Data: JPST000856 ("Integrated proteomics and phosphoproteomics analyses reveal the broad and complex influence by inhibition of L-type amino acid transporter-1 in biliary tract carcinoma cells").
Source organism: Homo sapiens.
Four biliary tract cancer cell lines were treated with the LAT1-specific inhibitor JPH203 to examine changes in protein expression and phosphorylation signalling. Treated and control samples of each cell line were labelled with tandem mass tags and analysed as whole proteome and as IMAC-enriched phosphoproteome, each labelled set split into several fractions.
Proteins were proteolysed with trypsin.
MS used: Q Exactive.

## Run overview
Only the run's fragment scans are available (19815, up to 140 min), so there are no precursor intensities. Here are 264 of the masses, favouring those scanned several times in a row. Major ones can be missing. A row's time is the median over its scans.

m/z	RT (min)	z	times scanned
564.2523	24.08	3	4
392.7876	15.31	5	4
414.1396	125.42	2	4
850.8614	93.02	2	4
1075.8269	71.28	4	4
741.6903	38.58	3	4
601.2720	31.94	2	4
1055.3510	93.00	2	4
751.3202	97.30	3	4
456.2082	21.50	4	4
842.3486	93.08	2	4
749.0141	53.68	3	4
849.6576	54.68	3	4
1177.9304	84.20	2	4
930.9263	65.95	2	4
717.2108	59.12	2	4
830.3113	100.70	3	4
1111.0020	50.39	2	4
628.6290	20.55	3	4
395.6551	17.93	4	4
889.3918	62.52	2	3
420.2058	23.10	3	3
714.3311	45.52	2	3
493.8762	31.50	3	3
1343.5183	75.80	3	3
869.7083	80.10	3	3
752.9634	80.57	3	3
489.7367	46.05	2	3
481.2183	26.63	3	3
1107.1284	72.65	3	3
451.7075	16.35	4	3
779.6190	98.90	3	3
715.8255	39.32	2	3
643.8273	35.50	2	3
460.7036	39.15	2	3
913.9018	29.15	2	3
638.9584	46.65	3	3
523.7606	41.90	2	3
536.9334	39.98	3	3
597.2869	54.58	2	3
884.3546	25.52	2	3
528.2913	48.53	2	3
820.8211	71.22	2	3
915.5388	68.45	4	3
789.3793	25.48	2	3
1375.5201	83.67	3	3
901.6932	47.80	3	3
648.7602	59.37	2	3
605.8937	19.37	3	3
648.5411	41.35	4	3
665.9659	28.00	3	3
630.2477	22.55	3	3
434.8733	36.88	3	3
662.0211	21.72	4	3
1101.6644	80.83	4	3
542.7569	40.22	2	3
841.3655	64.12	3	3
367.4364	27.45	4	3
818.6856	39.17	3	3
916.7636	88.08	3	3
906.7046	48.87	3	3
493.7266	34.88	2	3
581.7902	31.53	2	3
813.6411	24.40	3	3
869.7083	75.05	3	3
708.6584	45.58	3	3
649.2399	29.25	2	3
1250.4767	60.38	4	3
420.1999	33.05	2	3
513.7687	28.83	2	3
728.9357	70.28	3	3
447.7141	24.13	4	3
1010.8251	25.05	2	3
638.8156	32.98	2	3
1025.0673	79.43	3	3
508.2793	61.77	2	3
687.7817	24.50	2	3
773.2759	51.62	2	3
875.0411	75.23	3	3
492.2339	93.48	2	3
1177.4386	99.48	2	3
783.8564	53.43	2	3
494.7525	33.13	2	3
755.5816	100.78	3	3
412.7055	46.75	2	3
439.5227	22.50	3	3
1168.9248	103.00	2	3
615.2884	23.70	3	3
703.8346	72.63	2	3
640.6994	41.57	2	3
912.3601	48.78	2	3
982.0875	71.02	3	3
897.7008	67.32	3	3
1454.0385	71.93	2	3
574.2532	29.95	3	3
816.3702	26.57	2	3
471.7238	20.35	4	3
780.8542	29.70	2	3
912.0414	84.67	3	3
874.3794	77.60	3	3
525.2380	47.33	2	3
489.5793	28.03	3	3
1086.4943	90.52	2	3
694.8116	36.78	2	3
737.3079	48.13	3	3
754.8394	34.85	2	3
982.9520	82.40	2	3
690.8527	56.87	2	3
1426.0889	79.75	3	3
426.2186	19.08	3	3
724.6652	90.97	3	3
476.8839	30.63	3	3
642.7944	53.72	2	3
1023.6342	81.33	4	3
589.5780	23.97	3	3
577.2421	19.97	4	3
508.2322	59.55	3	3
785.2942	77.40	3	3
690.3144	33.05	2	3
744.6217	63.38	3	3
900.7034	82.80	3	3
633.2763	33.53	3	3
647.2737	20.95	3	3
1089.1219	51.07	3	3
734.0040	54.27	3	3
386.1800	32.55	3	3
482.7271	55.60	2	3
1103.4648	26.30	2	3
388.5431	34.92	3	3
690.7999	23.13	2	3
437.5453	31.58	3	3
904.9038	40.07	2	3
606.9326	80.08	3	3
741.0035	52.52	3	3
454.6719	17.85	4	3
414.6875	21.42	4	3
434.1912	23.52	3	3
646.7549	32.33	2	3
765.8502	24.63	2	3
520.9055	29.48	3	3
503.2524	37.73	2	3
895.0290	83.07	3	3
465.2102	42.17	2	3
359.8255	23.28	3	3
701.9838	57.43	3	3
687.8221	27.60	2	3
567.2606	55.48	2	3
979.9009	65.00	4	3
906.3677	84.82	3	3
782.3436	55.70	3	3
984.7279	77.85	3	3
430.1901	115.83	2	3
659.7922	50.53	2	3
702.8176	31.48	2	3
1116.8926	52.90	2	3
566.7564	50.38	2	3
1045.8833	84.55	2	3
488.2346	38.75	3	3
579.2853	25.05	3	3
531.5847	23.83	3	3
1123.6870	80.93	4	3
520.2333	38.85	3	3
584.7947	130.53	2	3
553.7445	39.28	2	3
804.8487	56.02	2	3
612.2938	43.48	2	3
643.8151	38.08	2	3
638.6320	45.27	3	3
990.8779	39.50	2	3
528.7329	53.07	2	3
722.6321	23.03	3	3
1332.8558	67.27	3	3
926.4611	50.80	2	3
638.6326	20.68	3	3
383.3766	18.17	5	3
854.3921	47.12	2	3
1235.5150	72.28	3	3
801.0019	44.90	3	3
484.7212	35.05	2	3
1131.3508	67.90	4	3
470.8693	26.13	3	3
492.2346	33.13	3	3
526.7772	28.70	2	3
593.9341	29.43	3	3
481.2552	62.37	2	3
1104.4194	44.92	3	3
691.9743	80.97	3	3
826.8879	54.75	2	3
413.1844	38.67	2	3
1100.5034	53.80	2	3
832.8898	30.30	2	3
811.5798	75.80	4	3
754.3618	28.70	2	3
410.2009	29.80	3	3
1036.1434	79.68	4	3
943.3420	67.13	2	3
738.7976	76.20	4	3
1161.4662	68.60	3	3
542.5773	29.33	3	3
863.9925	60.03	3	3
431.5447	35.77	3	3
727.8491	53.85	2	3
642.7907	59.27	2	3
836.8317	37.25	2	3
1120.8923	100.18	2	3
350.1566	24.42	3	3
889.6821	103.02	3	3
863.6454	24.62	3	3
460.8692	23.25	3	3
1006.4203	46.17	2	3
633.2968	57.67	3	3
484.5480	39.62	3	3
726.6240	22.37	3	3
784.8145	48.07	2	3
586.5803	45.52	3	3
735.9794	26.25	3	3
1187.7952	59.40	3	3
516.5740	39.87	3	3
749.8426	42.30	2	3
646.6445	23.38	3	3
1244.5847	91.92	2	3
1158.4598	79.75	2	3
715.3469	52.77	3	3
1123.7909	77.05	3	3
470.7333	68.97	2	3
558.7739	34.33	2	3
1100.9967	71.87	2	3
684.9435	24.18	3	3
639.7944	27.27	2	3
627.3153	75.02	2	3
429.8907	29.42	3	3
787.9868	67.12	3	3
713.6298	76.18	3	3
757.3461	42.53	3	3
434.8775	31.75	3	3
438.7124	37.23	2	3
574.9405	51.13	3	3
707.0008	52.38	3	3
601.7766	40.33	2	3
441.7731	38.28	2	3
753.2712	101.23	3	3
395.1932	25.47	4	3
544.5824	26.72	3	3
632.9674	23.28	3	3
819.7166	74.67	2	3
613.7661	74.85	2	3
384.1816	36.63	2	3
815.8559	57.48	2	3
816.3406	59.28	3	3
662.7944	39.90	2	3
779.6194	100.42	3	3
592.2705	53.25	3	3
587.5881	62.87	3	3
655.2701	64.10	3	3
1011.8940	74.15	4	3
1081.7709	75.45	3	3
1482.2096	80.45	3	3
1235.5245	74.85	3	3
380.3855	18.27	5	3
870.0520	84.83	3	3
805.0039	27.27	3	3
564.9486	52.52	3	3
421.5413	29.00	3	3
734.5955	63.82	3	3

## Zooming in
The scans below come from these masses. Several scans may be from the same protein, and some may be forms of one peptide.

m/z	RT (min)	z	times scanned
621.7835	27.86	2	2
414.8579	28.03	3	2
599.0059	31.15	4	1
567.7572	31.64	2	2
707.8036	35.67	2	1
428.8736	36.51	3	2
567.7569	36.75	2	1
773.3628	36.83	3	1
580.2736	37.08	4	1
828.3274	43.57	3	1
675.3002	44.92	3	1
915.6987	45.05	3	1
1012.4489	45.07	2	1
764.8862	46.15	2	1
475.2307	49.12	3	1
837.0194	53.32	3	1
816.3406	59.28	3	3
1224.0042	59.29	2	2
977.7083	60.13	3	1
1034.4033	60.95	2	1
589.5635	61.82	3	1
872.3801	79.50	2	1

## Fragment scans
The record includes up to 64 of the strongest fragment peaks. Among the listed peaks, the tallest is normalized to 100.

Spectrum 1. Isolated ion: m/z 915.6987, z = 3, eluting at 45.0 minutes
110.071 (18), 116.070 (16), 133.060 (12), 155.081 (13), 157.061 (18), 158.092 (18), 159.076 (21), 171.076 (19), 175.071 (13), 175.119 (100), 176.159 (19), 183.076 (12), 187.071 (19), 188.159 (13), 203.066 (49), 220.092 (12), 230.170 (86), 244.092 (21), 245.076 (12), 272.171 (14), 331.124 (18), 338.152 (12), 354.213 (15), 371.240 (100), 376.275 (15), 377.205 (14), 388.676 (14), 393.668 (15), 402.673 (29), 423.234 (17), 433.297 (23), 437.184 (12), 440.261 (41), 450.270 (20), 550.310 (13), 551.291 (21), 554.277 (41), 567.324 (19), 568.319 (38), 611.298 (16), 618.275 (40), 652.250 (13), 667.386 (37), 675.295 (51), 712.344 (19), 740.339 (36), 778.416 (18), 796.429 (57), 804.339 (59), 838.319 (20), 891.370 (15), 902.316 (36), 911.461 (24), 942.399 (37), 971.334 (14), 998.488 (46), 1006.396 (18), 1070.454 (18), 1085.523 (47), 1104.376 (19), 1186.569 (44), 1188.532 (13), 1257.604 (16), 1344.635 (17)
Peaks accounted for:
| m/z | ion |
|---|---|
| 175.119 | y_1 |
| 371.240 | y_3 |
| 377.205 | b_1 |
| 902.316 | b_6 |
| 1104.376 | b_8 |
| 158.092 | y_1-NH3 |
| 354.213 | y_3-NH3 |
| 440.261 | y_4-H3PO4 |
| 568.319 | y_5-H3PO4 |
| 667.386 | y_6-H3PO4 |
| 796.429 | y_7-H3PO4 |
| 911.461 | y_8-H3PO4 |
| 998.488 | y_9-H3PO4 |
| 1085.523 | y_10-H3PO4 |
| 1186.569 | y_11-H3PO4 |
| 1257.604 | y_12-H3PO4 |
| 1344.635 | y_13-H3PO4 |
| 618.275 | b_4-H3PO4 |
| 652.250 | b_4-CH4SO |
| 675.295 | b_5-H3PO4 |
| 804.339 | b_6-H3PO4 |
| 838.319 | b_6-CH4SO |
| 891.370 | b_7-H3PO4 |
| 971.334 | b_7-H2O |
| 1006.396 | b_8-H3PO4 |
| 157.061 | int SS-H2O |
| 159.076 | int AS |
| 175.071 | int SS |
| 187.071 | int GE |
| 203.066 | int SD |
| 244.092 | int DQ |
| 245.076 | int DE |
| 331.124 | int SDQ |
| 230.170 | cleaved tag |
Proposed peptides:
#1 [TMT6plex]-M[Oxidation]GS[Phospho]DGESDQASATSSDEVQS[Phospho]PVR, probability 99%
Protein: Cyclin-dependent kinase 16 (CDK16, Q00536)

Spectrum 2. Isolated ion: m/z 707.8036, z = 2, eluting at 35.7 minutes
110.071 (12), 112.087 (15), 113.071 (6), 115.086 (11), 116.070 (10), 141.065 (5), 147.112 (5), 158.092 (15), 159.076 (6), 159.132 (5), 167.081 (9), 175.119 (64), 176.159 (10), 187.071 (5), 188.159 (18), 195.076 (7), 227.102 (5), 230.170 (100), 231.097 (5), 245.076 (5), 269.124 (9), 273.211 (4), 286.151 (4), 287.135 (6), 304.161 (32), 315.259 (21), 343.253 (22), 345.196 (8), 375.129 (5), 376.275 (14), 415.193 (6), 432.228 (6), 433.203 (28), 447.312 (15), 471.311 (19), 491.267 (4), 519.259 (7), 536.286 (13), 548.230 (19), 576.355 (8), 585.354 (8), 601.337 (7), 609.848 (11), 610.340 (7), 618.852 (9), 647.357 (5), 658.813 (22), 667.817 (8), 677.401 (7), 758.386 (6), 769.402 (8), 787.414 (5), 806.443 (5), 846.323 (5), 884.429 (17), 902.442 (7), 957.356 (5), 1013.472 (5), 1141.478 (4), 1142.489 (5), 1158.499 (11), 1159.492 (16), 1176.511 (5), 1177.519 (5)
Peaks accounted for:
| m/z | ion |
|---|---|
| 175.119 | y_1 |
| 304.161 | y_2 |
| 433.203 | y_3 |
| 548.230 | y_4 |
| 343.253 | b_1 |
| 471.311 | b_2 |
| 585.354 | b_3 |
| 158.092 | y_1-NH3 |
| 286.151 | y_2-H2O |
| 287.135 | y_2-NH3 |
| 415.193 | y_3-H2O |
| 846.323 | y_7-H3PO4 |
| 769.402 | b_5-H3PO4 |
| 884.429 | b_6-H3PO4 |
| 1013.472 | b_7-H3PO4 |
| 315.259 | a_1 |
| 658.813 | precursor-H3PO4++ |
| 112.087 | immonium R-NH3 |
| 230.170 | cleaved tag |
Proposed peptides:
#1 [TMT6plex]-IQNS[Phospho]DDEER, probability 99%
Protein: RNA polymerase-associated protein LEO1 (LEO1, Q8WVC0)

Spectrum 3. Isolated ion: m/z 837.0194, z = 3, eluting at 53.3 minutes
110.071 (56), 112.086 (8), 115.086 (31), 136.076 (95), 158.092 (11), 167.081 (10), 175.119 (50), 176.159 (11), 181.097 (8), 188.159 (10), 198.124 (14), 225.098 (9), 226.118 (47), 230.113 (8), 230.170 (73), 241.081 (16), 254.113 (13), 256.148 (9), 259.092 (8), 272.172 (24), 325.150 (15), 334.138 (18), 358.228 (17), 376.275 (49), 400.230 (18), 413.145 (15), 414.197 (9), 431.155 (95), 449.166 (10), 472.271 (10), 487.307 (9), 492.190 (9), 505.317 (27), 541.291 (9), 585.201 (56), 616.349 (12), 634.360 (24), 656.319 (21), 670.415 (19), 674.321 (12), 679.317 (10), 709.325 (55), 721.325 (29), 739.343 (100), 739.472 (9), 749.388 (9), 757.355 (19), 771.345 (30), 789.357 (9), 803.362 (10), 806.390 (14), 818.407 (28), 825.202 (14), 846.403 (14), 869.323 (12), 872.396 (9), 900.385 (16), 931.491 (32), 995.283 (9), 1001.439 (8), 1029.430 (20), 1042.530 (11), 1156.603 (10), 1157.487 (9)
Peaks accounted for:
| m/z | ion |
|---|---|
| 376.275 | y_1 |
| 505.317 | y_2 |
| 634.360 | y_3 |
| 749.388 | y_4 |
| 358.228 | b_1 |
| 472.271 | b_2 |
| 869.323 | b_5 |
| 487.307 | y_2-H2O |
| 616.349 | y_3-H2O |
| 818.407 | y_5-H3PO4 |
| 931.491 | y_6-H3PO4 |
| 1156.603 | y_8-H3PO4 |
| 541.291 | b_3-H3PO4 |
| 656.319 | b_4-H3PO4 |
| 771.345 | b_5-H3PO4 |
| 900.385 | b_6-H3PO4 |
| 1029.430 | b_7-H3PO4 |
| 1157.487 | b_8-H3PO4 |
| 230.170 | cleaved tag |
Proposed peptides:
#1 [TMT6plex]-QNS[Phospho]DDEEQPQLS[Phospho]DEEK[TMT6plex], probability 99%
Protein: RNA polymerase-associated protein LEO1 (LEO1, Q8WVC0)

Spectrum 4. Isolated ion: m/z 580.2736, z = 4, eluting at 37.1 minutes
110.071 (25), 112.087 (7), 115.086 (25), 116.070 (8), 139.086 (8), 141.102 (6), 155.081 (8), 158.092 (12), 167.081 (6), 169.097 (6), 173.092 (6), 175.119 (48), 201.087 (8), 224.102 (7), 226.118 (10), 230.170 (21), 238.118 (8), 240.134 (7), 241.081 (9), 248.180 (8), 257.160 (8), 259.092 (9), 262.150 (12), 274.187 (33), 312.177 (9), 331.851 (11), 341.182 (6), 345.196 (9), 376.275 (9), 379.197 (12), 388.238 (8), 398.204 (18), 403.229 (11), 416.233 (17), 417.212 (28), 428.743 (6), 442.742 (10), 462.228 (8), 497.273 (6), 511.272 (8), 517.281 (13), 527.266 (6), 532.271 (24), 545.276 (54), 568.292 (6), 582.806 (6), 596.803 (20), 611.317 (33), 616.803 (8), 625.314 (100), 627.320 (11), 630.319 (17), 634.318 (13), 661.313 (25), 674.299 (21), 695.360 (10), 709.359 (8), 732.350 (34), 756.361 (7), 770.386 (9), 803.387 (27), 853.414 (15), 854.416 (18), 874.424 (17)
Peaks accounted for:
| m/z | ion |
|---|---|
| 175.119 | y_1 |
| 274.187 | y_2 |
| 403.229 | y_3 |
| 532.271 | y_4 |
| 661.313 | y_5 |
| 732.350 | y_6 |
| 803.387 | y_7 |
| 874.424 | y_8 |
| 388.238 | b_2 |
| 674.299 | b_12++ |
| 158.092 | y_1-NH3 |
| 257.160 | y_2-NH3 |
| 442.742 | b_7-H3PO4++ |
| 511.272 | b_8-H3PO4++ |
| 568.292 | b_10-H3PO4++ |
| 596.803 | b_11-H3PO4++ |
| 625.314 | b_12-H3PO4++ |
| 709.359 | b_14-H3PO4++ |
| 141.102 | int PA-CO |
| 155.081 | int GP |
| 169.097 | int PA |
| 173.092 | int AE-CO |
| 201.087 | int AE |
| 226.118 | int GPA |
| 240.134 | int PAA |
| 241.081 | int EE-H2O |
| 259.092 | int EE |
| 110.071 | immonium H |
| 112.087 | immonium R-NH3 |
| 230.170 | cleaved tag |
Proposed peptides:
#1 [TMT6plex]-TGSRPSS[Phospho]HGGGGPAAAEEEVR, probability 30%
#2 [TMT6plex]-TGSRPS[Phospho]SHGGGGPAAAEEEVR, probability 25%
#3 [TMT6plex]-TGS[Phospho]RPSSHGGGGPAAAEEEVR, probability 25%
#4 [TMT6plex]-T[Phospho]GSRPSSHGGGGPAAAEEEVR, probability 15%
Protein: Diacylglycerol O-acyltransferase 1 (DGAT1, O75907)

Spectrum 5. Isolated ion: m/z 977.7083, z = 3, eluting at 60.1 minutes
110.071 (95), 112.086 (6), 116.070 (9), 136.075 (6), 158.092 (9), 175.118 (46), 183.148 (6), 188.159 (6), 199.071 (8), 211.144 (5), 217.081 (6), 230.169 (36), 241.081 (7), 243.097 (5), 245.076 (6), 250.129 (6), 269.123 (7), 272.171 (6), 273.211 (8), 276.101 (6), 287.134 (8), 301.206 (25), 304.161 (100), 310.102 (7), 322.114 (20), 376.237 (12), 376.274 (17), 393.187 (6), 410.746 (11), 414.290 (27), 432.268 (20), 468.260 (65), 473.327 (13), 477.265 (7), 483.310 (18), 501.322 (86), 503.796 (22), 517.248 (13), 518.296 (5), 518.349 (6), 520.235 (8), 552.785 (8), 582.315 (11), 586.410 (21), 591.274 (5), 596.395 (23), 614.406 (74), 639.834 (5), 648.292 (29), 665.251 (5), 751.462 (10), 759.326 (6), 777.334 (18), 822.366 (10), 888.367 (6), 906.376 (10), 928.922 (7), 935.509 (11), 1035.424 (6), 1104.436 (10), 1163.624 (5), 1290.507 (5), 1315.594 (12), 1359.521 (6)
Peaks accounted for:
| m/z | ion |
|---|---|
| 175.118 | y_1 |
| 304.161 | y_2 |
| 520.235 | y_4 |
| 591.274 | y_5 |
| 648.292 | y_6 |
| 777.334 | y_7 |
| 906.376 | y_8 |
| 1035.424 | y_9 |
| 301.206 | b_1 |
| 414.290 | b_2 |
| 501.322 | b_3 |
| 614.406 | b_4 |
| 751.462 | b_5 |
| 376.237 | b_5++ |
| 517.248 | b_7++ |
| 158.092 | y_1-NH3 |
| 287.134 | y_2-NH3 |
| 759.326 | y_7-H2O |
| 888.367 | y_8-H2O |
| 1104.436 | y_10-H3PO4 |
| 1290.507 | y_12-H3PO4 |
| 483.310 | b_3-H2O |
| 596.395 | b_4-H2O |
| 410.746 | b_6-H3PO4++ |
| 935.509 | b_7-H3PO4 |
| 468.260 | b_7-H3PO4++ |
| 1163.624 | b_9-H3PO4 |
| 582.315 | b_9-H3PO4++ |
| 639.834 | b_10-H3PO4++ |
| 273.211 | a_1 |
| 473.327 | a_3 |
| 586.410 | a_4 |
| 199.071 | int TD-H2O |
| 217.081 | int TD |
| 245.076 | int ED |
| 110.071 | immonium H |
| 112.086 | immonium R-NH3 |
| 230.169 | cleaved tag |
Proposed peptides:
#1 [TMT6plex]-ALSIHS[Phospho]DVEDS[Phospho]GES[Phospho]EEEGATDER, probability 99%
Protein: Zinc finger protein 40 (HIVEP1, P15822)

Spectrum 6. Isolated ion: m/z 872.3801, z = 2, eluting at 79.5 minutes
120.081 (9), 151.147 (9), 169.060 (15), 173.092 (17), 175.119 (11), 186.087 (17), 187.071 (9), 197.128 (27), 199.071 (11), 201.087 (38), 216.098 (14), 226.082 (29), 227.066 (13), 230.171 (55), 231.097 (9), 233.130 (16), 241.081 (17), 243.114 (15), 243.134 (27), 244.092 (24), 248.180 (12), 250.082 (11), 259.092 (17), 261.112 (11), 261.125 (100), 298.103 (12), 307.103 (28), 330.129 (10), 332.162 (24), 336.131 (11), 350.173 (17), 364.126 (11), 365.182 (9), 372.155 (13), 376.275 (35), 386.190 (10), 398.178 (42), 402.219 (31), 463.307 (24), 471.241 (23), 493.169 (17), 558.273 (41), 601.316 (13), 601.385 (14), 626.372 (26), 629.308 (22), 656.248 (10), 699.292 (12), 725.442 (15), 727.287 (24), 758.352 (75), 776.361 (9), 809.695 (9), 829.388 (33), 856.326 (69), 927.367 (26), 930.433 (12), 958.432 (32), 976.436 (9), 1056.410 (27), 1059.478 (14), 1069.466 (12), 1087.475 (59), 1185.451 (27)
Peaks accounted for:
| m/z | ion |
|---|---|
| 402.219 | b_2 |
| 656.248 | b_4 |
| 727.287 | b_5 |
| 856.326 | b_6 |
| 927.367 | b_7 |
| 1056.410 | b_8 |
| 1185.451 | b_9 |
| 243.134 | y_2-H2O |
| 471.241 | b_3-H3PO4 |
| 558.273 | b_4-H3PO4 |
| 629.308 | b_5-H3PO4 |
| 758.352 | b_6-H3PO4 |
| 829.388 | b_7-H3PO4 |
| 958.432 | b_8-H3PO4 |
| 1087.475 | b_9-H3PO4 |
| 699.292 | a_5 |
| 330.129 | int EAE |
| 230.171 | cleaved tag |
Proposed peptides:
#1 [TMT6plex]-GDS[Phospho]SAEAEELANEI, probability 90%
#2 [TMT6plex]-GDSS[Phospho]AEAEELANEI, probability 10%
Protein: N-alpha-acetyltransferase 15, NatA auxiliary subunit (NAA15, Q9BXJ9)

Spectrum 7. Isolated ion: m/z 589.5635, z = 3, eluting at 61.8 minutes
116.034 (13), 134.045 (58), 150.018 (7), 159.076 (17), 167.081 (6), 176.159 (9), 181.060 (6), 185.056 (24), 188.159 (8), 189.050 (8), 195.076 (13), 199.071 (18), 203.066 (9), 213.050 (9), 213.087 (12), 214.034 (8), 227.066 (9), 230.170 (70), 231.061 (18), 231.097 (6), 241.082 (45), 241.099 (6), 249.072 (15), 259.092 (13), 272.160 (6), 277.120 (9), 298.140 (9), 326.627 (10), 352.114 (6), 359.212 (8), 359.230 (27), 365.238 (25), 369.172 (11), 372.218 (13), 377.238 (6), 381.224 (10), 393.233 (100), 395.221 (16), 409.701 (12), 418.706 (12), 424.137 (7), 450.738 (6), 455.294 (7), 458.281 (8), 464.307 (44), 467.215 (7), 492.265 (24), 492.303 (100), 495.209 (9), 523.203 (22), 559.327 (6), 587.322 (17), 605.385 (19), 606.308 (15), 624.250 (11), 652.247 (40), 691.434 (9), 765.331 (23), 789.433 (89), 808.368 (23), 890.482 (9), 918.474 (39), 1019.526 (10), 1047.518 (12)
Peaks accounted for:
| m/z | ion |
|---|---|
| 134.045 | y_1 |
| 249.072 | y_2 |
| 393.233 | b_1 |
| 492.303 | b_2 |
| 605.385 | b_3 |
| 116.034 | y_1-H2O |
| 231.061 | y_2-H2O |
| 789.433 | b_5-H3PO4 |
| 918.474 | b_6-H3PO4 |
| 1047.518 | b_7-H3PO4 |
| 365.238 | a_1 |
| 464.307 | a_2 |
| 231.097 | int EE-CO |
| 241.082 | int EE-H2O |
| 259.092 | int EE |
| 230.170 | cleaved tag |
Proposed peptides:
#1 [TMT6plex]-YVIS[Phospho]DEEEEDDD, probability 99%
Protein: RNA polymerase-associated protein LEO1 (LEO1, Q8WVC0)

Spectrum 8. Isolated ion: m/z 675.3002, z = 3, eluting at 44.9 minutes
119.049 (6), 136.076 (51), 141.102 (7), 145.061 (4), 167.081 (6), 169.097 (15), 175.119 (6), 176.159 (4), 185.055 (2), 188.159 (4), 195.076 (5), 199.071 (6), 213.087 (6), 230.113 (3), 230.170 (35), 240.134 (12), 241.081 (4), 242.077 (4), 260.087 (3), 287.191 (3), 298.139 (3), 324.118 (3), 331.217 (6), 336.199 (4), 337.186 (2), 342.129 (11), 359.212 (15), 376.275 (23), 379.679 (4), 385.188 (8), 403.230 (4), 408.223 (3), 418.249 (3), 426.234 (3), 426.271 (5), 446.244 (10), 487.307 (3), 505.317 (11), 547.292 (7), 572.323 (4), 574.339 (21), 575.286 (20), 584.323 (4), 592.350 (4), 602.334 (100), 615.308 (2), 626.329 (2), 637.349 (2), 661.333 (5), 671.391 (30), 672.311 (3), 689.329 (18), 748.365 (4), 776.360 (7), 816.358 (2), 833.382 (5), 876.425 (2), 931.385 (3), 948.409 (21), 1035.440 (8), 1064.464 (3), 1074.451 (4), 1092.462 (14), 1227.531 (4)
Peaks accounted for:
| m/z | ion |
|---|---|
| 376.275 | y_1 |
| 505.317 | y_2 |
| 672.311 | y_3 |
| 385.188 | y_4++ |
| 359.212 | b_1 |
| 446.244 | b_2 |
| 575.286 | b_3 |
| 689.329 | b_4 |
| 776.360 | b_5 |
| 833.382 | b_6 |
| 948.409 | b_7 |
| 1035.440 | b_8 |
| 1092.462 | b_9 |
| 487.307 | y_2-H2O |
| 574.339 | y_3-H3PO4 |
| 671.391 | y_4-H3PO4 |
| 336.199 | y_4-H3PO4++ |
| 816.358 | b_6-NH3 |
| 931.385 | b_7-NH3 |
| 1074.451 | b_9-H2O |
| 331.217 | a_1 |
| 418.249 | a_2 |
| 547.292 | a_3 |
| 661.333 | a_4 |
| 748.365 | a_5 |
| 1064.464 | a_9 |
| 145.061 | int SG |
| 242.077 | int SGD-H2O |
| 260.087 | int SGD |
| 136.076 | immonium Y |
| 230.170 | cleaved tag |
Proposed peptides:
#1 [TMT6plex]-ESENSGDSGYPS[Phospho]EK[TMT6plex], probability 99%
Protein: Eukaryotic elongation factor 2 kinase (EEF2K, O00418)

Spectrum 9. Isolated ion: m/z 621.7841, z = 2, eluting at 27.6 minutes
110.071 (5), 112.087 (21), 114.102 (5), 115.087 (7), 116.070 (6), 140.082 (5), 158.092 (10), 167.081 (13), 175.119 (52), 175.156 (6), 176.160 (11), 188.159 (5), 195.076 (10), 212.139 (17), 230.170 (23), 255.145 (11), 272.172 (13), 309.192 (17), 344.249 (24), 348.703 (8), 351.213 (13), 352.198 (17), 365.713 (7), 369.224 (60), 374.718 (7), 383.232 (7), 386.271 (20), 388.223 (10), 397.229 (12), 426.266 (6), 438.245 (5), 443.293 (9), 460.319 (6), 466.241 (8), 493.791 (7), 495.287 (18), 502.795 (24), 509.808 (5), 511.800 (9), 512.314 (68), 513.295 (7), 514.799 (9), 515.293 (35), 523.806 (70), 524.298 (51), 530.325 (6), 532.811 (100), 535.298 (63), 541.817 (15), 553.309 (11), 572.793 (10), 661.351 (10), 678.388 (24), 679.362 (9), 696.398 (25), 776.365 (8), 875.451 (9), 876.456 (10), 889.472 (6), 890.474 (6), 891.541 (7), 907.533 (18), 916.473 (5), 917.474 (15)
Peaks accounted for:
| m/z | ion |
|---|---|
| 175.119 | y_1 |
| 272.172 | y_2 |
| 369.224 | y_3 |
| 386.271 | b_1 |
| 443.293 | b_2 |
| 158.092 | y_1-NH3 |
| 255.145 | y_2-NH3 |
| 351.213 | y_3-H2O |
| 352.198 | y_3-NH3 |
| 438.245 | y_4-H3PO4 |
| 535.298 | y_5-H3PO4 |
| 426.266 | b_2-NH3 |
| 512.314 | b_3-H3PO4 |
| 776.365 | b_5-H3PO4 |
| 572.793 | precursor-H3PO4++ |
| 112.087 | immonium R-NH3 |
| 230.170 | cleaved tag |
Proposed peptides:
#1 [TMT6plex]-RGS[Phospho]PS[Phospho]PPR, probability 99%
Protein: Zinc finger protein 318 (ZNF318, Q5VUA4)

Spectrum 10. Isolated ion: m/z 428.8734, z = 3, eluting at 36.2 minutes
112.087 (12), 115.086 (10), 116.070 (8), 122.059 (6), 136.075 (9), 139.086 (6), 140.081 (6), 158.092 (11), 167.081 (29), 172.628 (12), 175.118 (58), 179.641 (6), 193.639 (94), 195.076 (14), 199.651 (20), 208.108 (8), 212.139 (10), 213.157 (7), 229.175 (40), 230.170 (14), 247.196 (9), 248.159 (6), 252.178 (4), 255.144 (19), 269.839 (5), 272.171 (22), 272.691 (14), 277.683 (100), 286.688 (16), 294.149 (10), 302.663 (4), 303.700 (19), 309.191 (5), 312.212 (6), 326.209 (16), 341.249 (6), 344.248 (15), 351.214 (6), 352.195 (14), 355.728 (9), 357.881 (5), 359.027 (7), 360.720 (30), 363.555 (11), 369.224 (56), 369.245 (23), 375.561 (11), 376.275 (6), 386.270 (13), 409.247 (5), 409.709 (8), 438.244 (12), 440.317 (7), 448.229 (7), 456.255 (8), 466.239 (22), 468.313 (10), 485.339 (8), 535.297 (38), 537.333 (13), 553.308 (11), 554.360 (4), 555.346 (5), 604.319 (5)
Peaks accounted for:
| m/z | ion |
|---|---|
| 175.118 | y_1 |
| 272.171 | y_2 |
| 369.224 | y_3 |
| 386.270 | b_1 |
| 193.639 | b_1++ |
| 485.339 | b_2 |
| 158.092 | y_1-NH3 |
| 255.144 | y_2-NH3 |
| 351.214 | y_3-H2O |
| 352.195 | y_3-NH3 |
| 438.244 | y_4-H3PO4 |
| 535.297 | y_5-H3PO4 |
| 468.313 | b_2-NH3 |
| 554.360 | b_3-H3PO4 |
| 277.683 | b_3-H3PO4++ |
| 326.209 | b_4-H3PO4++ |
| 409.709 | b_5-H3PO4++ |
| 112.087 | immonium R-NH3 |
| 230.170 | cleaved tag |
Proposed peptides:
#1 [TMT6plex]-RVS[Phospho]PS[Phospho]PPR, probability 99%
Protein: Zinc finger protein 318 (ZNF318, Q5VUA4)

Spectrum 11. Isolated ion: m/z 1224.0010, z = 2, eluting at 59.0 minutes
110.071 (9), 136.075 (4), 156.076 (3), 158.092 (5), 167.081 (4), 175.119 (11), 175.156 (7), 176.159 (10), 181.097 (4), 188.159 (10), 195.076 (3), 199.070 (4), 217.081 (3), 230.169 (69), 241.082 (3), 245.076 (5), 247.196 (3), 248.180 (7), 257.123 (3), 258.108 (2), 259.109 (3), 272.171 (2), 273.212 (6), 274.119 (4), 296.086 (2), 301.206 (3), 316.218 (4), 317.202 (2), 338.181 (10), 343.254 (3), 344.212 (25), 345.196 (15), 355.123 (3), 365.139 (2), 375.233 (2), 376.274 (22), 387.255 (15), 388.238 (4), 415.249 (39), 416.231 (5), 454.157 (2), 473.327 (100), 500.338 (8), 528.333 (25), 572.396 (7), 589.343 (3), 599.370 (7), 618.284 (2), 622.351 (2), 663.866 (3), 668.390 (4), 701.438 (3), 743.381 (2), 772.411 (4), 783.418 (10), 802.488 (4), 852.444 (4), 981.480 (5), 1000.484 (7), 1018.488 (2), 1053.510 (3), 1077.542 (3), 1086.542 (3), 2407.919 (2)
Peaks accounted for:
| m/z | ion |
|---|---|
| 376.274 | y_1 |
| 473.327 | y_2 |
| 572.396 | y_3 |
| 701.438 | y_4 |
| 802.488 | y_5 |
| 344.212 | b_1 |
| 415.249 | b_2 |
| 528.333 | b_3 |
| 599.370 | b_4 |
| 668.390 | b_5-H3PO4 |
| 783.418 | b_6-H3PO4 |
| 316.218 | a_1 |
| 387.255 | a_2 |
| 500.338 | a_3 |
| 199.070 | int DT-H2O |
| 217.081 | int DT |
| 230.169 | cleaved tag |
Proposed peptides:
#1 [TMT6plex]-NAIAS[Phospho]DS[Phospho]EADS[Phospho]DTEVPK[TMT6plex], probability 95%
Protein: RNA polymerase-associated protein LEO1 (LEO1, Q8WVC0)

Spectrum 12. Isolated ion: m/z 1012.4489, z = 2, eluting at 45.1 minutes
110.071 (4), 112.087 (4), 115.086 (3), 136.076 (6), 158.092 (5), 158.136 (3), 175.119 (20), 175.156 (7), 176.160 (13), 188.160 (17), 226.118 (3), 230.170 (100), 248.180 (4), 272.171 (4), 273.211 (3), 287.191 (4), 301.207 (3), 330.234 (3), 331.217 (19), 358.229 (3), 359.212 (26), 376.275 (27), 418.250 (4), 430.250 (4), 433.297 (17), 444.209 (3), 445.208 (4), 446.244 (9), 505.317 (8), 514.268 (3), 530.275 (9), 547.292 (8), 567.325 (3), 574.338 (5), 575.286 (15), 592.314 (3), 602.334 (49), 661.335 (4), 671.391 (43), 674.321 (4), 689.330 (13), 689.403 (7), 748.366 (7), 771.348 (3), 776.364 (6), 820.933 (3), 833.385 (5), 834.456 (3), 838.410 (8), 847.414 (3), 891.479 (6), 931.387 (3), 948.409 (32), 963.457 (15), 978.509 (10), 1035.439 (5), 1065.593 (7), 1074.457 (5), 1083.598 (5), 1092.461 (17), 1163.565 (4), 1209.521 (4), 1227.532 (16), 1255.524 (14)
Same neutral mass as scan 8, at another charge and at about the same time. Shared peaks include scan 8's b_4, b_5, b_6, b_7, b_8, b_9, y_1 and y_2.
Peaks accounted for:
| m/z | ion |
|---|---|
| 376.275 | y_1 |
| 505.317 | y_2 |
| 359.212 | b_1 |
| 446.244 | b_2 |
| 575.286 | b_3 |
| 689.330 | b_4 |
| 776.364 | b_5 |
| 833.385 | b_6 |
| 948.409 | b_7 |
| 1035.439 | b_8 |
| 1092.461 | b_9 |
| 1255.524 | b_10 |
| 574.338 | y_3-H3PO4 |
| 671.391 | y_4-H3PO4 |
| 834.456 | y_5-H3PO4 |
| 891.479 | y_6-H3PO4 |
| 978.509 | y_7-H3PO4 |
| 931.387 | b_7-NH3 |
| 1074.457 | b_9-H2O |
| 331.217 | a_1 |
| 418.250 | a_2 |
| 547.292 | a_3 |
| 661.335 | a_4 |
| 748.366 | a_5 |
| 1227.532 | a_10 |
| 963.457 | precursor-H3PO4++ |
| 136.076 | immonium Y |
| 230.170 | cleaved tag |
Proposed peptides:
#1 [TMT6plex]-ESENSGDSGYPS[Phospho]EK[TMT6plex], probability 99%
Protein: Eukaryotic elongation factor 2 kinase (EEF2K, O00418)

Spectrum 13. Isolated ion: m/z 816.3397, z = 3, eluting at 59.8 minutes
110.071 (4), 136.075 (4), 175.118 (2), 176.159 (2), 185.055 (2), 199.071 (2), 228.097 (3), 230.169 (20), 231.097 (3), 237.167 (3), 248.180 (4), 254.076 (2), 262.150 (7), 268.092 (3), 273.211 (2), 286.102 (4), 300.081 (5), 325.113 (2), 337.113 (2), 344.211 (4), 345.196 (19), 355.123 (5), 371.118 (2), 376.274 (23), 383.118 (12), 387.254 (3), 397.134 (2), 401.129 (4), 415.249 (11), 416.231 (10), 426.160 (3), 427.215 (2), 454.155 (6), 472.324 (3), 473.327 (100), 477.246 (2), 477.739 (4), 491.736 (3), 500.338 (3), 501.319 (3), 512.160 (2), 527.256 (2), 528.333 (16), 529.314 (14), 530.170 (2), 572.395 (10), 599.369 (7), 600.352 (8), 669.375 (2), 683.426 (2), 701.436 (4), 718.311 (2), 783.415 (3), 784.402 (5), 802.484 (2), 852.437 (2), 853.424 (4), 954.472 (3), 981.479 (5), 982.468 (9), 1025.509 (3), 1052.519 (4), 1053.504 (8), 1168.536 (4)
The same neutral mass as scan 11, in a different charge state. Recurring here: that scan's b_2, b_3, b_4, y_1, y_2, y_3, y_4 and y_5.
Peaks accounted for:
| m/z | ion |
|---|---|
| 376.274 | y_1 |
| 473.327 | y_2 |
| 237.167 | y_2++ |
| 572.395 | y_3 |
| 701.436 | y_4 |
| 802.484 | y_5 |
| 344.211 | b_1 |
| 415.249 | b_2 |
| 528.333 | b_3 |
| 599.369 | b_4 |
| 683.426 | y_4-H2O |
| 783.415 | b_6-H3PO4 |
| 387.254 | a_2 |
| 500.338 | a_3 |
| 231.097 | int TE |
| 427.215 | int TEVP |
| 230.169 | cleaved tag |
Proposed peptides:
#1 [TMT6plex]-NAIAS[Phospho]DS[Phospho]EADS[Phospho]DTEVPK[TMT6plex], probability 70%
#2 [TMT6plex]-NAIASDS[Phospho]EADS[Phospho]DT[Phospho]EVPK[TMT6plex], probability 25%
Protein: RNA polymerase-associated protein LEO1 (LEO1, Q8WVC0)

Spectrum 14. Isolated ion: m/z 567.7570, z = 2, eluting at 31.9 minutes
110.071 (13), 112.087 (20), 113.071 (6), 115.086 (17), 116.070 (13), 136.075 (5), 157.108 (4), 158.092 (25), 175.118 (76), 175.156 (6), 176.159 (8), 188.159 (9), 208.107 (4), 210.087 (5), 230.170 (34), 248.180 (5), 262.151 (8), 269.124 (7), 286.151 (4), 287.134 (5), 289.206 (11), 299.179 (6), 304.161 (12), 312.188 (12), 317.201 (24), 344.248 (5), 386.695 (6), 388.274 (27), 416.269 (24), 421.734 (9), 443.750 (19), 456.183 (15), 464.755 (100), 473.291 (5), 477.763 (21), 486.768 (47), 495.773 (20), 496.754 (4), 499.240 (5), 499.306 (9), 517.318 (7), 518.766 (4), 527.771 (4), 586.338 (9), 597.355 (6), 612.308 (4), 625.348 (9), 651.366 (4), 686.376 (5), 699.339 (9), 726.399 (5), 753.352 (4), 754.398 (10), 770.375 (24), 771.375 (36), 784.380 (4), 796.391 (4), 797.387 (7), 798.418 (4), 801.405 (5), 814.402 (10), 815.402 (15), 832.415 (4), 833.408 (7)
Peaks accounted for:
| m/z | ion |
|---|---|
| 175.118 | y_1 |
| 304.161 | y_2 |
| 317.201 | b_1 |
| 416.269 | b_2 |
| 517.318 | b_3 |
| 157.108 | y_1-H2O |
| 158.092 | y_1-NH3 |
| 286.151 | y_2-H2O |
| 287.134 | y_2-NH3 |
| 499.306 | b_3-H2O |
| 586.338 | b_4-H3PO4 |
| 289.206 | a_1 |
| 388.274 | a_2 |
| 518.766 | precursor-H3PO4++ |
| 112.087 | immonium R-NH3 |
| 230.170 | cleaved tag |
Proposed peptides:
#1 [TMT6plex]-SVTS[Phospho]M[Oxidation]ER, probability 80%
#2 [TMT6plex]-SVT[Phospho]SM[Oxidation]ER, probability 20%
Protein: Tyrosine-protein kinase Fer (FER, P16591)

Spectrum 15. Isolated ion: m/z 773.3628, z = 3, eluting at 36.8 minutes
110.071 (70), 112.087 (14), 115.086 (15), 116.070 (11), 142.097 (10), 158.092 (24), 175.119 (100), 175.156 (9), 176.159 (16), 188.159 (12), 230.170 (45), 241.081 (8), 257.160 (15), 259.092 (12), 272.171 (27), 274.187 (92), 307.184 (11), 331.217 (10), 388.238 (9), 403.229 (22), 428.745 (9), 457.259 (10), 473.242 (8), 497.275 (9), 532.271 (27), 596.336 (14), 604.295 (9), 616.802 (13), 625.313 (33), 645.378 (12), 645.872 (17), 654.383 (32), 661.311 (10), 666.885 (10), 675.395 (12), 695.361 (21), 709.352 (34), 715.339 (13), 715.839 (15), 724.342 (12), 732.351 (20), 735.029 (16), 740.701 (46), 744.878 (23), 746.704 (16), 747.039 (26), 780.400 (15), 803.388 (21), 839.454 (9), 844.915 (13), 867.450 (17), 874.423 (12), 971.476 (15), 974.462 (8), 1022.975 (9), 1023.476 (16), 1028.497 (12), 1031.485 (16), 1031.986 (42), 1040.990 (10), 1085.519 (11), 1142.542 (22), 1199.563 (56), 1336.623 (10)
Peaks accounted for:
| m/z | ion |
|---|---|
| 175.119 | y_1 |
| 274.187 | y_2 |
| 403.229 | y_3 |
| 532.271 | y_4 |
| 661.311 | y_5 |
| 732.351 | y_6 |
| 803.388 | y_7 |
| 874.423 | y_8 |
| 971.476 | y_9 |
| 1028.497 | y_10 |
| 1085.519 | y_11 |
| 1142.542 | y_12 |
| 1199.563 | y_13 |
| 1336.623 | y_14 |
| 331.217 | b_1 |
| 388.238 | b_2 |
| 158.092 | y_1-NH3 |
| 257.160 | y_2-NH3 |
| 457.259 | b_3-H3PO4 |
| 307.184 | b_4-H3PO4++ |
| 625.313 | b_12-H3PO4++ |
| 709.352 | b_14-H3PO4++ |
| 744.878 | b_15-H3PO4++ |
| 780.400 | b_16-H3PO4++ |
| 844.915 | b_17-H3PO4++ |
| 740.701 | precursor-H3PO4+++ |
| 241.081 | int EE-H2O |
| 259.092 | int EE |
| 110.071 | immonium H |
| 112.087 | immonium R-NH3 |
| 230.170 | cleaved tag |
Proposed peptides:
#1 [TMT6plex]-TGS[Phospho]RPSSHGGGGPAAAEEEVR, probability 95%
Protein: Diacylglycerol O-acyltransferase 1 (DGAT1, O75907)

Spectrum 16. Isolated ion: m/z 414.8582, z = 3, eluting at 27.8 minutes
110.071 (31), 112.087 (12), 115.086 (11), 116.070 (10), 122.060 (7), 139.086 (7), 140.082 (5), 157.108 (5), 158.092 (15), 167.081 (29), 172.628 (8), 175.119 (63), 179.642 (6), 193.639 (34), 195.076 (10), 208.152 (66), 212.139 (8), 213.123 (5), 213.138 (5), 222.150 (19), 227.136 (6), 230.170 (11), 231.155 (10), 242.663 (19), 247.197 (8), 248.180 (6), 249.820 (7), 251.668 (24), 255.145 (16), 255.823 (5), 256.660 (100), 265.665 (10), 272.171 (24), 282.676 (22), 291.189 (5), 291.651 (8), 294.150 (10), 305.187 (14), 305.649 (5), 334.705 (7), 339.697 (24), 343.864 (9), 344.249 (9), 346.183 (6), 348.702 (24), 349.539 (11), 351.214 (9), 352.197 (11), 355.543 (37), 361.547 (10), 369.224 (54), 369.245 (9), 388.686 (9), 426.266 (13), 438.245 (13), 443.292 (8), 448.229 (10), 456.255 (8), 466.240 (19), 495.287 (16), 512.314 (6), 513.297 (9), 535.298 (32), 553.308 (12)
The same neutral mass as scan 9, in a different charge state and at about the same time. Shared peaks include scan 9's b_2, y_1, y_2 and y_3.
Peaks accounted for:
| m/z | ion |
|---|---|
| 175.119 | y_1 |
| 272.171 | y_2 |
| 369.224 | y_3 |
| 193.639 | b_1++ |
| 443.292 | b_2 |
| 222.150 | b_2++ |
| 305.649 | b_3++ |
| 157.108 | y_1-H2O |
| 158.092 | y_1-NH3 |
| 255.145 | y_2-NH3 |
| 351.214 | y_3-H2O |
| 352.197 | y_3-NH3 |
| 438.245 | y_4-H3PO4 |
| 535.298 | y_5-H3PO4 |
| 426.266 | b_2-NH3 |
| 512.314 | b_3-H3PO4 |
| 256.660 | b_3-H3PO4++ |
| 305.187 | b_4-H3PO4++ |
| 388.686 | b_5-H3PO4++ |
| 112.087 | immonium R-NH3 |
| 230.170 | cleaved tag |
Proposed peptides:
#1 [TMT6plex]-RGS[Phospho]PS[Phospho]PPR, probability 99%
Protein: Zinc finger protein 318 (ZNF318, Q5VUA4)

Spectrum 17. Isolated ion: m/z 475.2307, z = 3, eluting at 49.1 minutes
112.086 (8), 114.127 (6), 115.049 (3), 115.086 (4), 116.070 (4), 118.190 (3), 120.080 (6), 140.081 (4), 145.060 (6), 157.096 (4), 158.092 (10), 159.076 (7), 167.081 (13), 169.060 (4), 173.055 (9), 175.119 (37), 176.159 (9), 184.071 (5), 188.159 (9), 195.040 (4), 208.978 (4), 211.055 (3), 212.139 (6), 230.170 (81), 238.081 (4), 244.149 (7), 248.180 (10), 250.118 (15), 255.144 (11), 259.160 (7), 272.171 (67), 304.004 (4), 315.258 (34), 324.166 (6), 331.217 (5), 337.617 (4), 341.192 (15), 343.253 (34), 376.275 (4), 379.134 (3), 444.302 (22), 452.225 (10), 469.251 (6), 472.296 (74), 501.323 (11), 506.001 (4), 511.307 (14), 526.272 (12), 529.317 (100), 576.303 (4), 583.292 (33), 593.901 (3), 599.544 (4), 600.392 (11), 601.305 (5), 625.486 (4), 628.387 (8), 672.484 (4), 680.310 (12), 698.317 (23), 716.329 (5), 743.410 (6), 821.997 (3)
Peaks accounted for:
| m/z | ion |
|---|---|
| 175.119 | y_1 |
| 272.171 | y_2 |
| 343.253 | b_1 |
| 472.296 | b_2 |
| 529.317 | b_3 |
| 628.387 | b_4 |
| 743.410 | b_5 |
| 158.092 | y_1-NH3 |
| 255.144 | y_2-NH3 |
| 341.192 | y_3-H3PO4 |
| 469.251 | y_4-H3PO4 |
| 526.272 | y_5-H3PO4 |
| 583.292 | y_6-H3PO4 |
| 698.317 | y_7-H3PO4 |
| 511.307 | b_3-H2O |
| 315.258 | a_1 |
| 444.302 | a_2 |
| 501.323 | a_3 |
| 600.392 | a_4 |
| 115.049 | int GG |
| 145.060 | int DG-CO |
| 157.096 | int GV |
| 173.055 | int DG |
| 112.086 | immonium R-NH3 |
| 230.170 | cleaved tag |
Proposed peptides:
#1 [TMT6plex]-LEGVDGGQS[Phospho]PR, probability 99%
Protein: Eukaryotic elongation factor 2 kinase (EEF2K, O00418)

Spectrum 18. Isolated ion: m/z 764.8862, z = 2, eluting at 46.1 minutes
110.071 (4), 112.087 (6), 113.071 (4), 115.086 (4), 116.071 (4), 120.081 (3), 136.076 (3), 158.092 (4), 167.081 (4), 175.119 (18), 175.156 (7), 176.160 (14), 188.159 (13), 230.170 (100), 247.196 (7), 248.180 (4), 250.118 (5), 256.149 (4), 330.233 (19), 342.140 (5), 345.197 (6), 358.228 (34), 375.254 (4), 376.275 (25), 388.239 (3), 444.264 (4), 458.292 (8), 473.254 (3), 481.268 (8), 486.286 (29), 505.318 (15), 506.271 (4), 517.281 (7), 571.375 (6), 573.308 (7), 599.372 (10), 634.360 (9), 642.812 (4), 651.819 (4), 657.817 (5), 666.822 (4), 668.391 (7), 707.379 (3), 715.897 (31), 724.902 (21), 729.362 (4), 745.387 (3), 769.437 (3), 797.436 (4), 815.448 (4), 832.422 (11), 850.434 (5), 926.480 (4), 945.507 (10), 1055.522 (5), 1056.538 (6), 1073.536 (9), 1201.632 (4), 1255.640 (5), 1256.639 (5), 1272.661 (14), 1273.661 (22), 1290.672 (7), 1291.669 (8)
Peaks accounted for:
| m/z | ion |
|---|---|
| 376.275 | y_1 |
| 505.318 | y_2 |
| 634.360 | y_3 |
| 358.228 | b_1 |
| 486.286 | b_2 |
| 599.372 | b_3 |
| 745.387 | y_4-H2O |
| 832.422 | y_5-H3PO4 |
| 945.507 | y_6-H3PO4 |
| 473.254 | y_6-H3PO4++ |
| 668.391 | b_4-H3PO4 |
| 797.436 | b_5-H3PO4 |
| 926.480 | b_6-H3PO4 |
| 1055.522 | b_7-H3PO4 |
| 330.233 | a_1 |
| 458.292 | a_2 |
| 571.375 | a_3 |
| 715.897 | precursor-H3PO4++ |
| 230.170 | cleaved tag |
Proposed peptides:
#1 [TMT6plex]-QQLS[Phospho]EEEK[TMT6plex], probability 95%
Protein: RNA polymerase-associated protein LEO1 (LEO1, Q8WVC0)

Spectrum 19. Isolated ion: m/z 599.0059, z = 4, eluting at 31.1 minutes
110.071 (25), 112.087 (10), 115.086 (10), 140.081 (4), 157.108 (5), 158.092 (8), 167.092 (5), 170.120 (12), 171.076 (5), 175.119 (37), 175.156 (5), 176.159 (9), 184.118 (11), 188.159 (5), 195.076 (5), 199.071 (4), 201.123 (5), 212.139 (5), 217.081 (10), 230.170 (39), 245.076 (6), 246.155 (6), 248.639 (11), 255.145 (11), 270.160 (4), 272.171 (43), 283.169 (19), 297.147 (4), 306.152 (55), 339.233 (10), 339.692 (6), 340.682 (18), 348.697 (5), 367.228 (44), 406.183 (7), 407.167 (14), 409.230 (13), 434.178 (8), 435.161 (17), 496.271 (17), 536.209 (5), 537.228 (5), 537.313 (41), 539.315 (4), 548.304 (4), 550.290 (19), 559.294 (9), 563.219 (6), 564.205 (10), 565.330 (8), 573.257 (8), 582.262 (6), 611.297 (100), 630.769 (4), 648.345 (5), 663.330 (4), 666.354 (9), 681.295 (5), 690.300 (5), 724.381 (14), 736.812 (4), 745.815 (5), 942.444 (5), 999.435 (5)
Peaks accounted for:
| m/z | ion |
|---|---|
| 175.119 | y_1 |
| 272.171 | y_2 |
| 409.230 | y_3 |
| 565.330 | y_4 |
| 283.169 | y_4++ |
| 340.682 | y_5++ |
| 367.228 | b_1 |
| 184.118 | b_1++ |
| 496.271 | b_2 |
| 248.639 | b_2++ |
| 611.297 | b_3 |
| 306.152 | b_3++ |
| 724.381 | b_4 |
| 157.108 | y_1-H2O |
| 158.092 | y_1-NH3 |
| 255.145 | y_2-NH3 |
| 548.304 | y_4-NH3 |
| 663.330 | y_5-NH3 |
| 297.147 | b_3-H2O++ |
| 339.233 | a_1 |
| 199.071 | int ES-H2O |
| 217.081 | int ES |
| 245.076 | int ED |
| 110.071 | immonium H |
| 112.087 | immonium R-NH3 |
| 230.170 | cleaved tag |
Proposed peptides:
#1 [TMT6plex]-HEDLQT[Phospho]DESSM[Oxidation]DDRHPR, probability 35%
#2 [TMT6plex]-HEDLQTDES[Phospho]SM[Oxidation]DDRHPR, probability 35%
#3 [TMT6plex]-HEDLQTDESS[Phospho]M[Oxidation]DDRHPR, probability 25%
Protein: Ran-binding protein 10 (RANBP10, Q6VN20)

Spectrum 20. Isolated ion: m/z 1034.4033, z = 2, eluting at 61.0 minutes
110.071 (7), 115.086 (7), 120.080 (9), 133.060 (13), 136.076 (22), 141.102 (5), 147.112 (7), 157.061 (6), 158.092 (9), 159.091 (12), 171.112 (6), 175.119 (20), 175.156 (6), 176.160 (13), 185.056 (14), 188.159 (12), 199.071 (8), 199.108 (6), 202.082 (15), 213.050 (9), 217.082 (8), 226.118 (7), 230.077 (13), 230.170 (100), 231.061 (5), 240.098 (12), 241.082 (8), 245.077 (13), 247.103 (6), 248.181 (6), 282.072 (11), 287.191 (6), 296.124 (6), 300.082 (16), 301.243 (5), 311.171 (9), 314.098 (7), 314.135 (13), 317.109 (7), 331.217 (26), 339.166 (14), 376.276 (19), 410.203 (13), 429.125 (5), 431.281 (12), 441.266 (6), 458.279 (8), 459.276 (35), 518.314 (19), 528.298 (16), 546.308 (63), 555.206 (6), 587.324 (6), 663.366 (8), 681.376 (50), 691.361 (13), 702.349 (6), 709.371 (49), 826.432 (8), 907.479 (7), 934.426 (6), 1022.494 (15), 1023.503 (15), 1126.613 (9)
Peaks accounted for:
| m/z | ion |
|---|---|
| 133.060 | y_1 |
| 247.103 | y_2 |
| 331.217 | b_1 |
| 459.276 | b_2 |
| 546.308 | b_3 |
| 709.371 | b_4 |
| 907.479 | b_6 |
| 1022.494 | b_7 |
| 230.077 | y_2-NH3 |
| 317.109 | y_3-NH3 |
| 441.266 | b_2-H2O |
| 528.298 | b_3-H2O |
| 691.361 | b_4-H2O |
| 431.281 | a_2 |
| 518.314 | a_3 |
| 681.376 | a_4 |
| 296.124 | int PTD-H2O |
| 314.135 | int PTD |
| 136.076 | immonium Y |
| 159.091 | immonium W |
| 230.170 | cleaved tag |
| 1023.503 | b_7 13C |
Proposed peptides:
#1 [TMT6plex]-TQSYPTDWS[Phospho]DDESNN, probability 90%
#2 [TMT6plex]-TQSYPTDWSDDES[Phospho]NN, probability 5%
Protein: Protein kinase C and casein kinase substrate in neurons protein 2 (PACSIN2, Q9UNF0)

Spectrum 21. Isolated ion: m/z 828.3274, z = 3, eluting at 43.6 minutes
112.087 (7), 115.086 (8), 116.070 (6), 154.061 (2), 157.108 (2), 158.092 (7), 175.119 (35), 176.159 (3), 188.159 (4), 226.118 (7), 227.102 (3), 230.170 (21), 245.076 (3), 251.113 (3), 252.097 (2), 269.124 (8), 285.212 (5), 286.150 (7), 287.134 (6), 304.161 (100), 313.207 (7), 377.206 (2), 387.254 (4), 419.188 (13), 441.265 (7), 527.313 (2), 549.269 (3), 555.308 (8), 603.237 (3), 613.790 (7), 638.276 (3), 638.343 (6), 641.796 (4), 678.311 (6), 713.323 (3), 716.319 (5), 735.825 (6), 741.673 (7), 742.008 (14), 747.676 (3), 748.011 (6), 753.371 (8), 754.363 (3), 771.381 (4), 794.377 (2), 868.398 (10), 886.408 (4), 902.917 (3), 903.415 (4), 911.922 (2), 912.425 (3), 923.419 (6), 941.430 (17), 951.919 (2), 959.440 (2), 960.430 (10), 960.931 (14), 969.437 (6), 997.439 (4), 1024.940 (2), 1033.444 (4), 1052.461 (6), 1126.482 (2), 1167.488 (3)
Peaks accounted for:
| m/z | ion |
|---|---|
| 175.119 | y_1 |
| 304.161 | y_2 |
| 419.188 | y_3 |
| 377.206 | b_1 |
| 157.108 | y_1-H2O |
| 158.092 | y_1-NH3 |
| 286.150 | y_2-H2O |
| 287.134 | y_2-NH3 |
| 603.237 | y_5-H3PO4 |
| 716.319 | y_6-H3PO4 |
| 941.430 | y_8-H3PO4 |
| 549.269 | y_9-H3PO4++ |
| 613.790 | y_10-H3PO4++ |
| 678.311 | y_11-H3PO4++ |
| 735.825 | y_12-H3PO4++ |
| 441.265 | b_2-CH4SO |
| 555.308 | b_3-CH4SO |
| 226.118 | int PQ |
| 245.076 | int DE |
| 112.087 | immonium R-NH3 |
| 230.170 | cleaved tag |
Proposed peptides:
#1 [TMT6plex]-M[Oxidation]QNT[Phospho]DDEERPQLS[Phospho]DDER, probability 99%
Protein: RNA polymerase-associated protein LEO1 (LEO1, Q8WVC0)

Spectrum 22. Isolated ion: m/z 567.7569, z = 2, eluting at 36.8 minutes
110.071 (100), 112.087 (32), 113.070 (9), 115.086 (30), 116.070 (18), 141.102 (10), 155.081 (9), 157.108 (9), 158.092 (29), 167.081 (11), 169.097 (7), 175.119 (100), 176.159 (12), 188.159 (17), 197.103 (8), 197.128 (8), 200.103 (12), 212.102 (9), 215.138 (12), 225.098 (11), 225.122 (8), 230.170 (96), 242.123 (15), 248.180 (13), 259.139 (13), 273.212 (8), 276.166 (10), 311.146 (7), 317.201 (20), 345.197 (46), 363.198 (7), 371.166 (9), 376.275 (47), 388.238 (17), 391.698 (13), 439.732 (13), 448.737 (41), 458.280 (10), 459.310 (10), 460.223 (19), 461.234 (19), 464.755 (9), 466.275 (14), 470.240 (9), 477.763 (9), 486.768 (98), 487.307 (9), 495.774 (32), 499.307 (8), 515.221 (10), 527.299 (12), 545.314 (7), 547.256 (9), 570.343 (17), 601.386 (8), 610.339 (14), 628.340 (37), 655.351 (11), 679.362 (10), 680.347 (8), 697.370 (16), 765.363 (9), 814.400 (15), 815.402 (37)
Peaks accounted for:
| m/z | ion |
|---|---|
| 175.119 | y_1 |
| 276.166 | y_2 |
| 363.198 | y_3 |
| 345.197 | b_1 |
| 458.280 | b_2 |
| 157.108 | y_1-H2O |
| 158.092 | y_1-NH3 |
| 259.139 | y_2-NH3 |
| 527.299 | b_3-H3PO4 |
| 317.201 | a_1 |
| 112.087 | immonium R-NH3 |
| 230.170 | cleaved tag |
Proposed peptides:
#1 [TMT6plex]-DLS[Phospho]M[Oxidation]STR, probability 90%
#2 [TMT6plex]-DLSM[Oxidation]S[Phospho]TR, probability 10%
Protein: Zinc finger protein 330 (ZNF330, Q9Y3S2)

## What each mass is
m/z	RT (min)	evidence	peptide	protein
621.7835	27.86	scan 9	[TMT6plex]-RGS[Phospho]PS[Phospho]PPR	ZNF318
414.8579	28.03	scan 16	[TMT6plex]-RGS[Phospho]PS[Phospho]PPR	ZNF318
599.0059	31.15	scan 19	[TMT6plex]-HEDLQT[Phospho]DESSM[Oxidation]DDRHPR (site uncertain)	RANBP10
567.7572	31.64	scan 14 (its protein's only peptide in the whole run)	[TMT6plex]-SVTS[Phospho]M[Oxidation]ER (site uncertain)	FER (rests on one peptide)
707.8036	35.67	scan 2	[TMT6plex]-IQNS[Phospho]DDEER	LEO1
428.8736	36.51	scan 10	[TMT6plex]-RVS[Phospho]PS[Phospho]PPR	ZNF318
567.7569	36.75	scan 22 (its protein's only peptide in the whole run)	[TMT6plex]-DLS[Phospho]M[Oxidation]STR (site uncertain)	ZNF330 (rests on one peptide)
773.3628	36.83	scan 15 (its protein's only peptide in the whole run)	[TMT6plex]-TGS[Phospho]RPSSHGGGGPAAAEEEVR	DGAT1 (rests on one peptide)
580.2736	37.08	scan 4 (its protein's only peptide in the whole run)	[TMT6plex]-TGSRPSS[Phospho]HGGGGPAAAEEEVR (site uncertain)	DGAT1 (rests on one peptide)
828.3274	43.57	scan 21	[TMT6plex]-M[Oxidation]QNT[Phospho]DDEERPQLS[Phospho]DDER	LEO1
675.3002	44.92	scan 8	[TMT6plex]-ESENSGDSGYPS[Phospho]EK[TMT6plex]	EEF2K
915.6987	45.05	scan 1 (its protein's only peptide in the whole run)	[TMT6plex]-M[Oxidation]GS[Phospho]DGESDQASATSSDEVQS[Phospho]PVR	CDK16 (rests on one peptide)
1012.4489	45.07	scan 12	[TMT6plex]-ESENSGDSGYPS[Phospho]EK[TMT6plex]	EEF2K
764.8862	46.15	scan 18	[TMT6plex]-QQLS[Phospho]EEEK[TMT6plex]	LEO1
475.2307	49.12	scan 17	[TMT6plex]-LEGVDGGQS[Phospho]PR	EEF2K
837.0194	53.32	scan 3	[TMT6plex]-QNS[Phospho]DDEEQPQLS[Phospho]DEEK[TMT6plex]	LEO1
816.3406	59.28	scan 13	[TMT6plex]-NAIAS[Phospho]DS[Phospho]EADS[Phospho]DTEVPK[TMT6plex] (site uncertain)	LEO1
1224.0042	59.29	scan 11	[TMT6plex]-NAIAS[Phospho]DS[Phospho]EADS[Phospho]DTEVPK[TMT6plex]	LEO1
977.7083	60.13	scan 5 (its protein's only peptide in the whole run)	[TMT6plex]-ALSIHS[Phospho]DVEDS[Phospho]GES[Phospho]EEEGATDER	HIVEP1 (rests on one peptide)
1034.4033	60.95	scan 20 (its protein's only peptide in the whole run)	[TMT6plex]-TQSYPTDWS[Phospho]DDESNN (site uncertain)	PACSIN2 (rests on one peptide)
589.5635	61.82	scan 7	[TMT6plex]-YVIS[Phospho]DEEEEDDD	LEO1
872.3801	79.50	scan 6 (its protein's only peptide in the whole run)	[TMT6plex]-GDS[Phospho]SAEAEELANEI (site uncertain)	NAA15 (rests on one peptide)

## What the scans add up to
- Scans 2, 3, 7, 11, 13, 18 and 21: 6 peptides of RNA polymerase-associated protein LEO1 (LEO1, Q8WVC0). These scans cover residues 159-167, 185-209, 227-242, 290-306 and 655-666 of its 666 residues.
- Scans 8, 12 and 17: 2 peptides of Eukaryotic elongation factor 2 kinase (EEF2K, O00418). These scans cover residues 10-20 and 434-447 of its 725 residues.
- Scans 9, 10 and 16: 2 peptides of Zinc finger protein 318 (ZNF318, Q5VUA4). These scans cover residues 77-84 and 87-94 of its 2279 residues.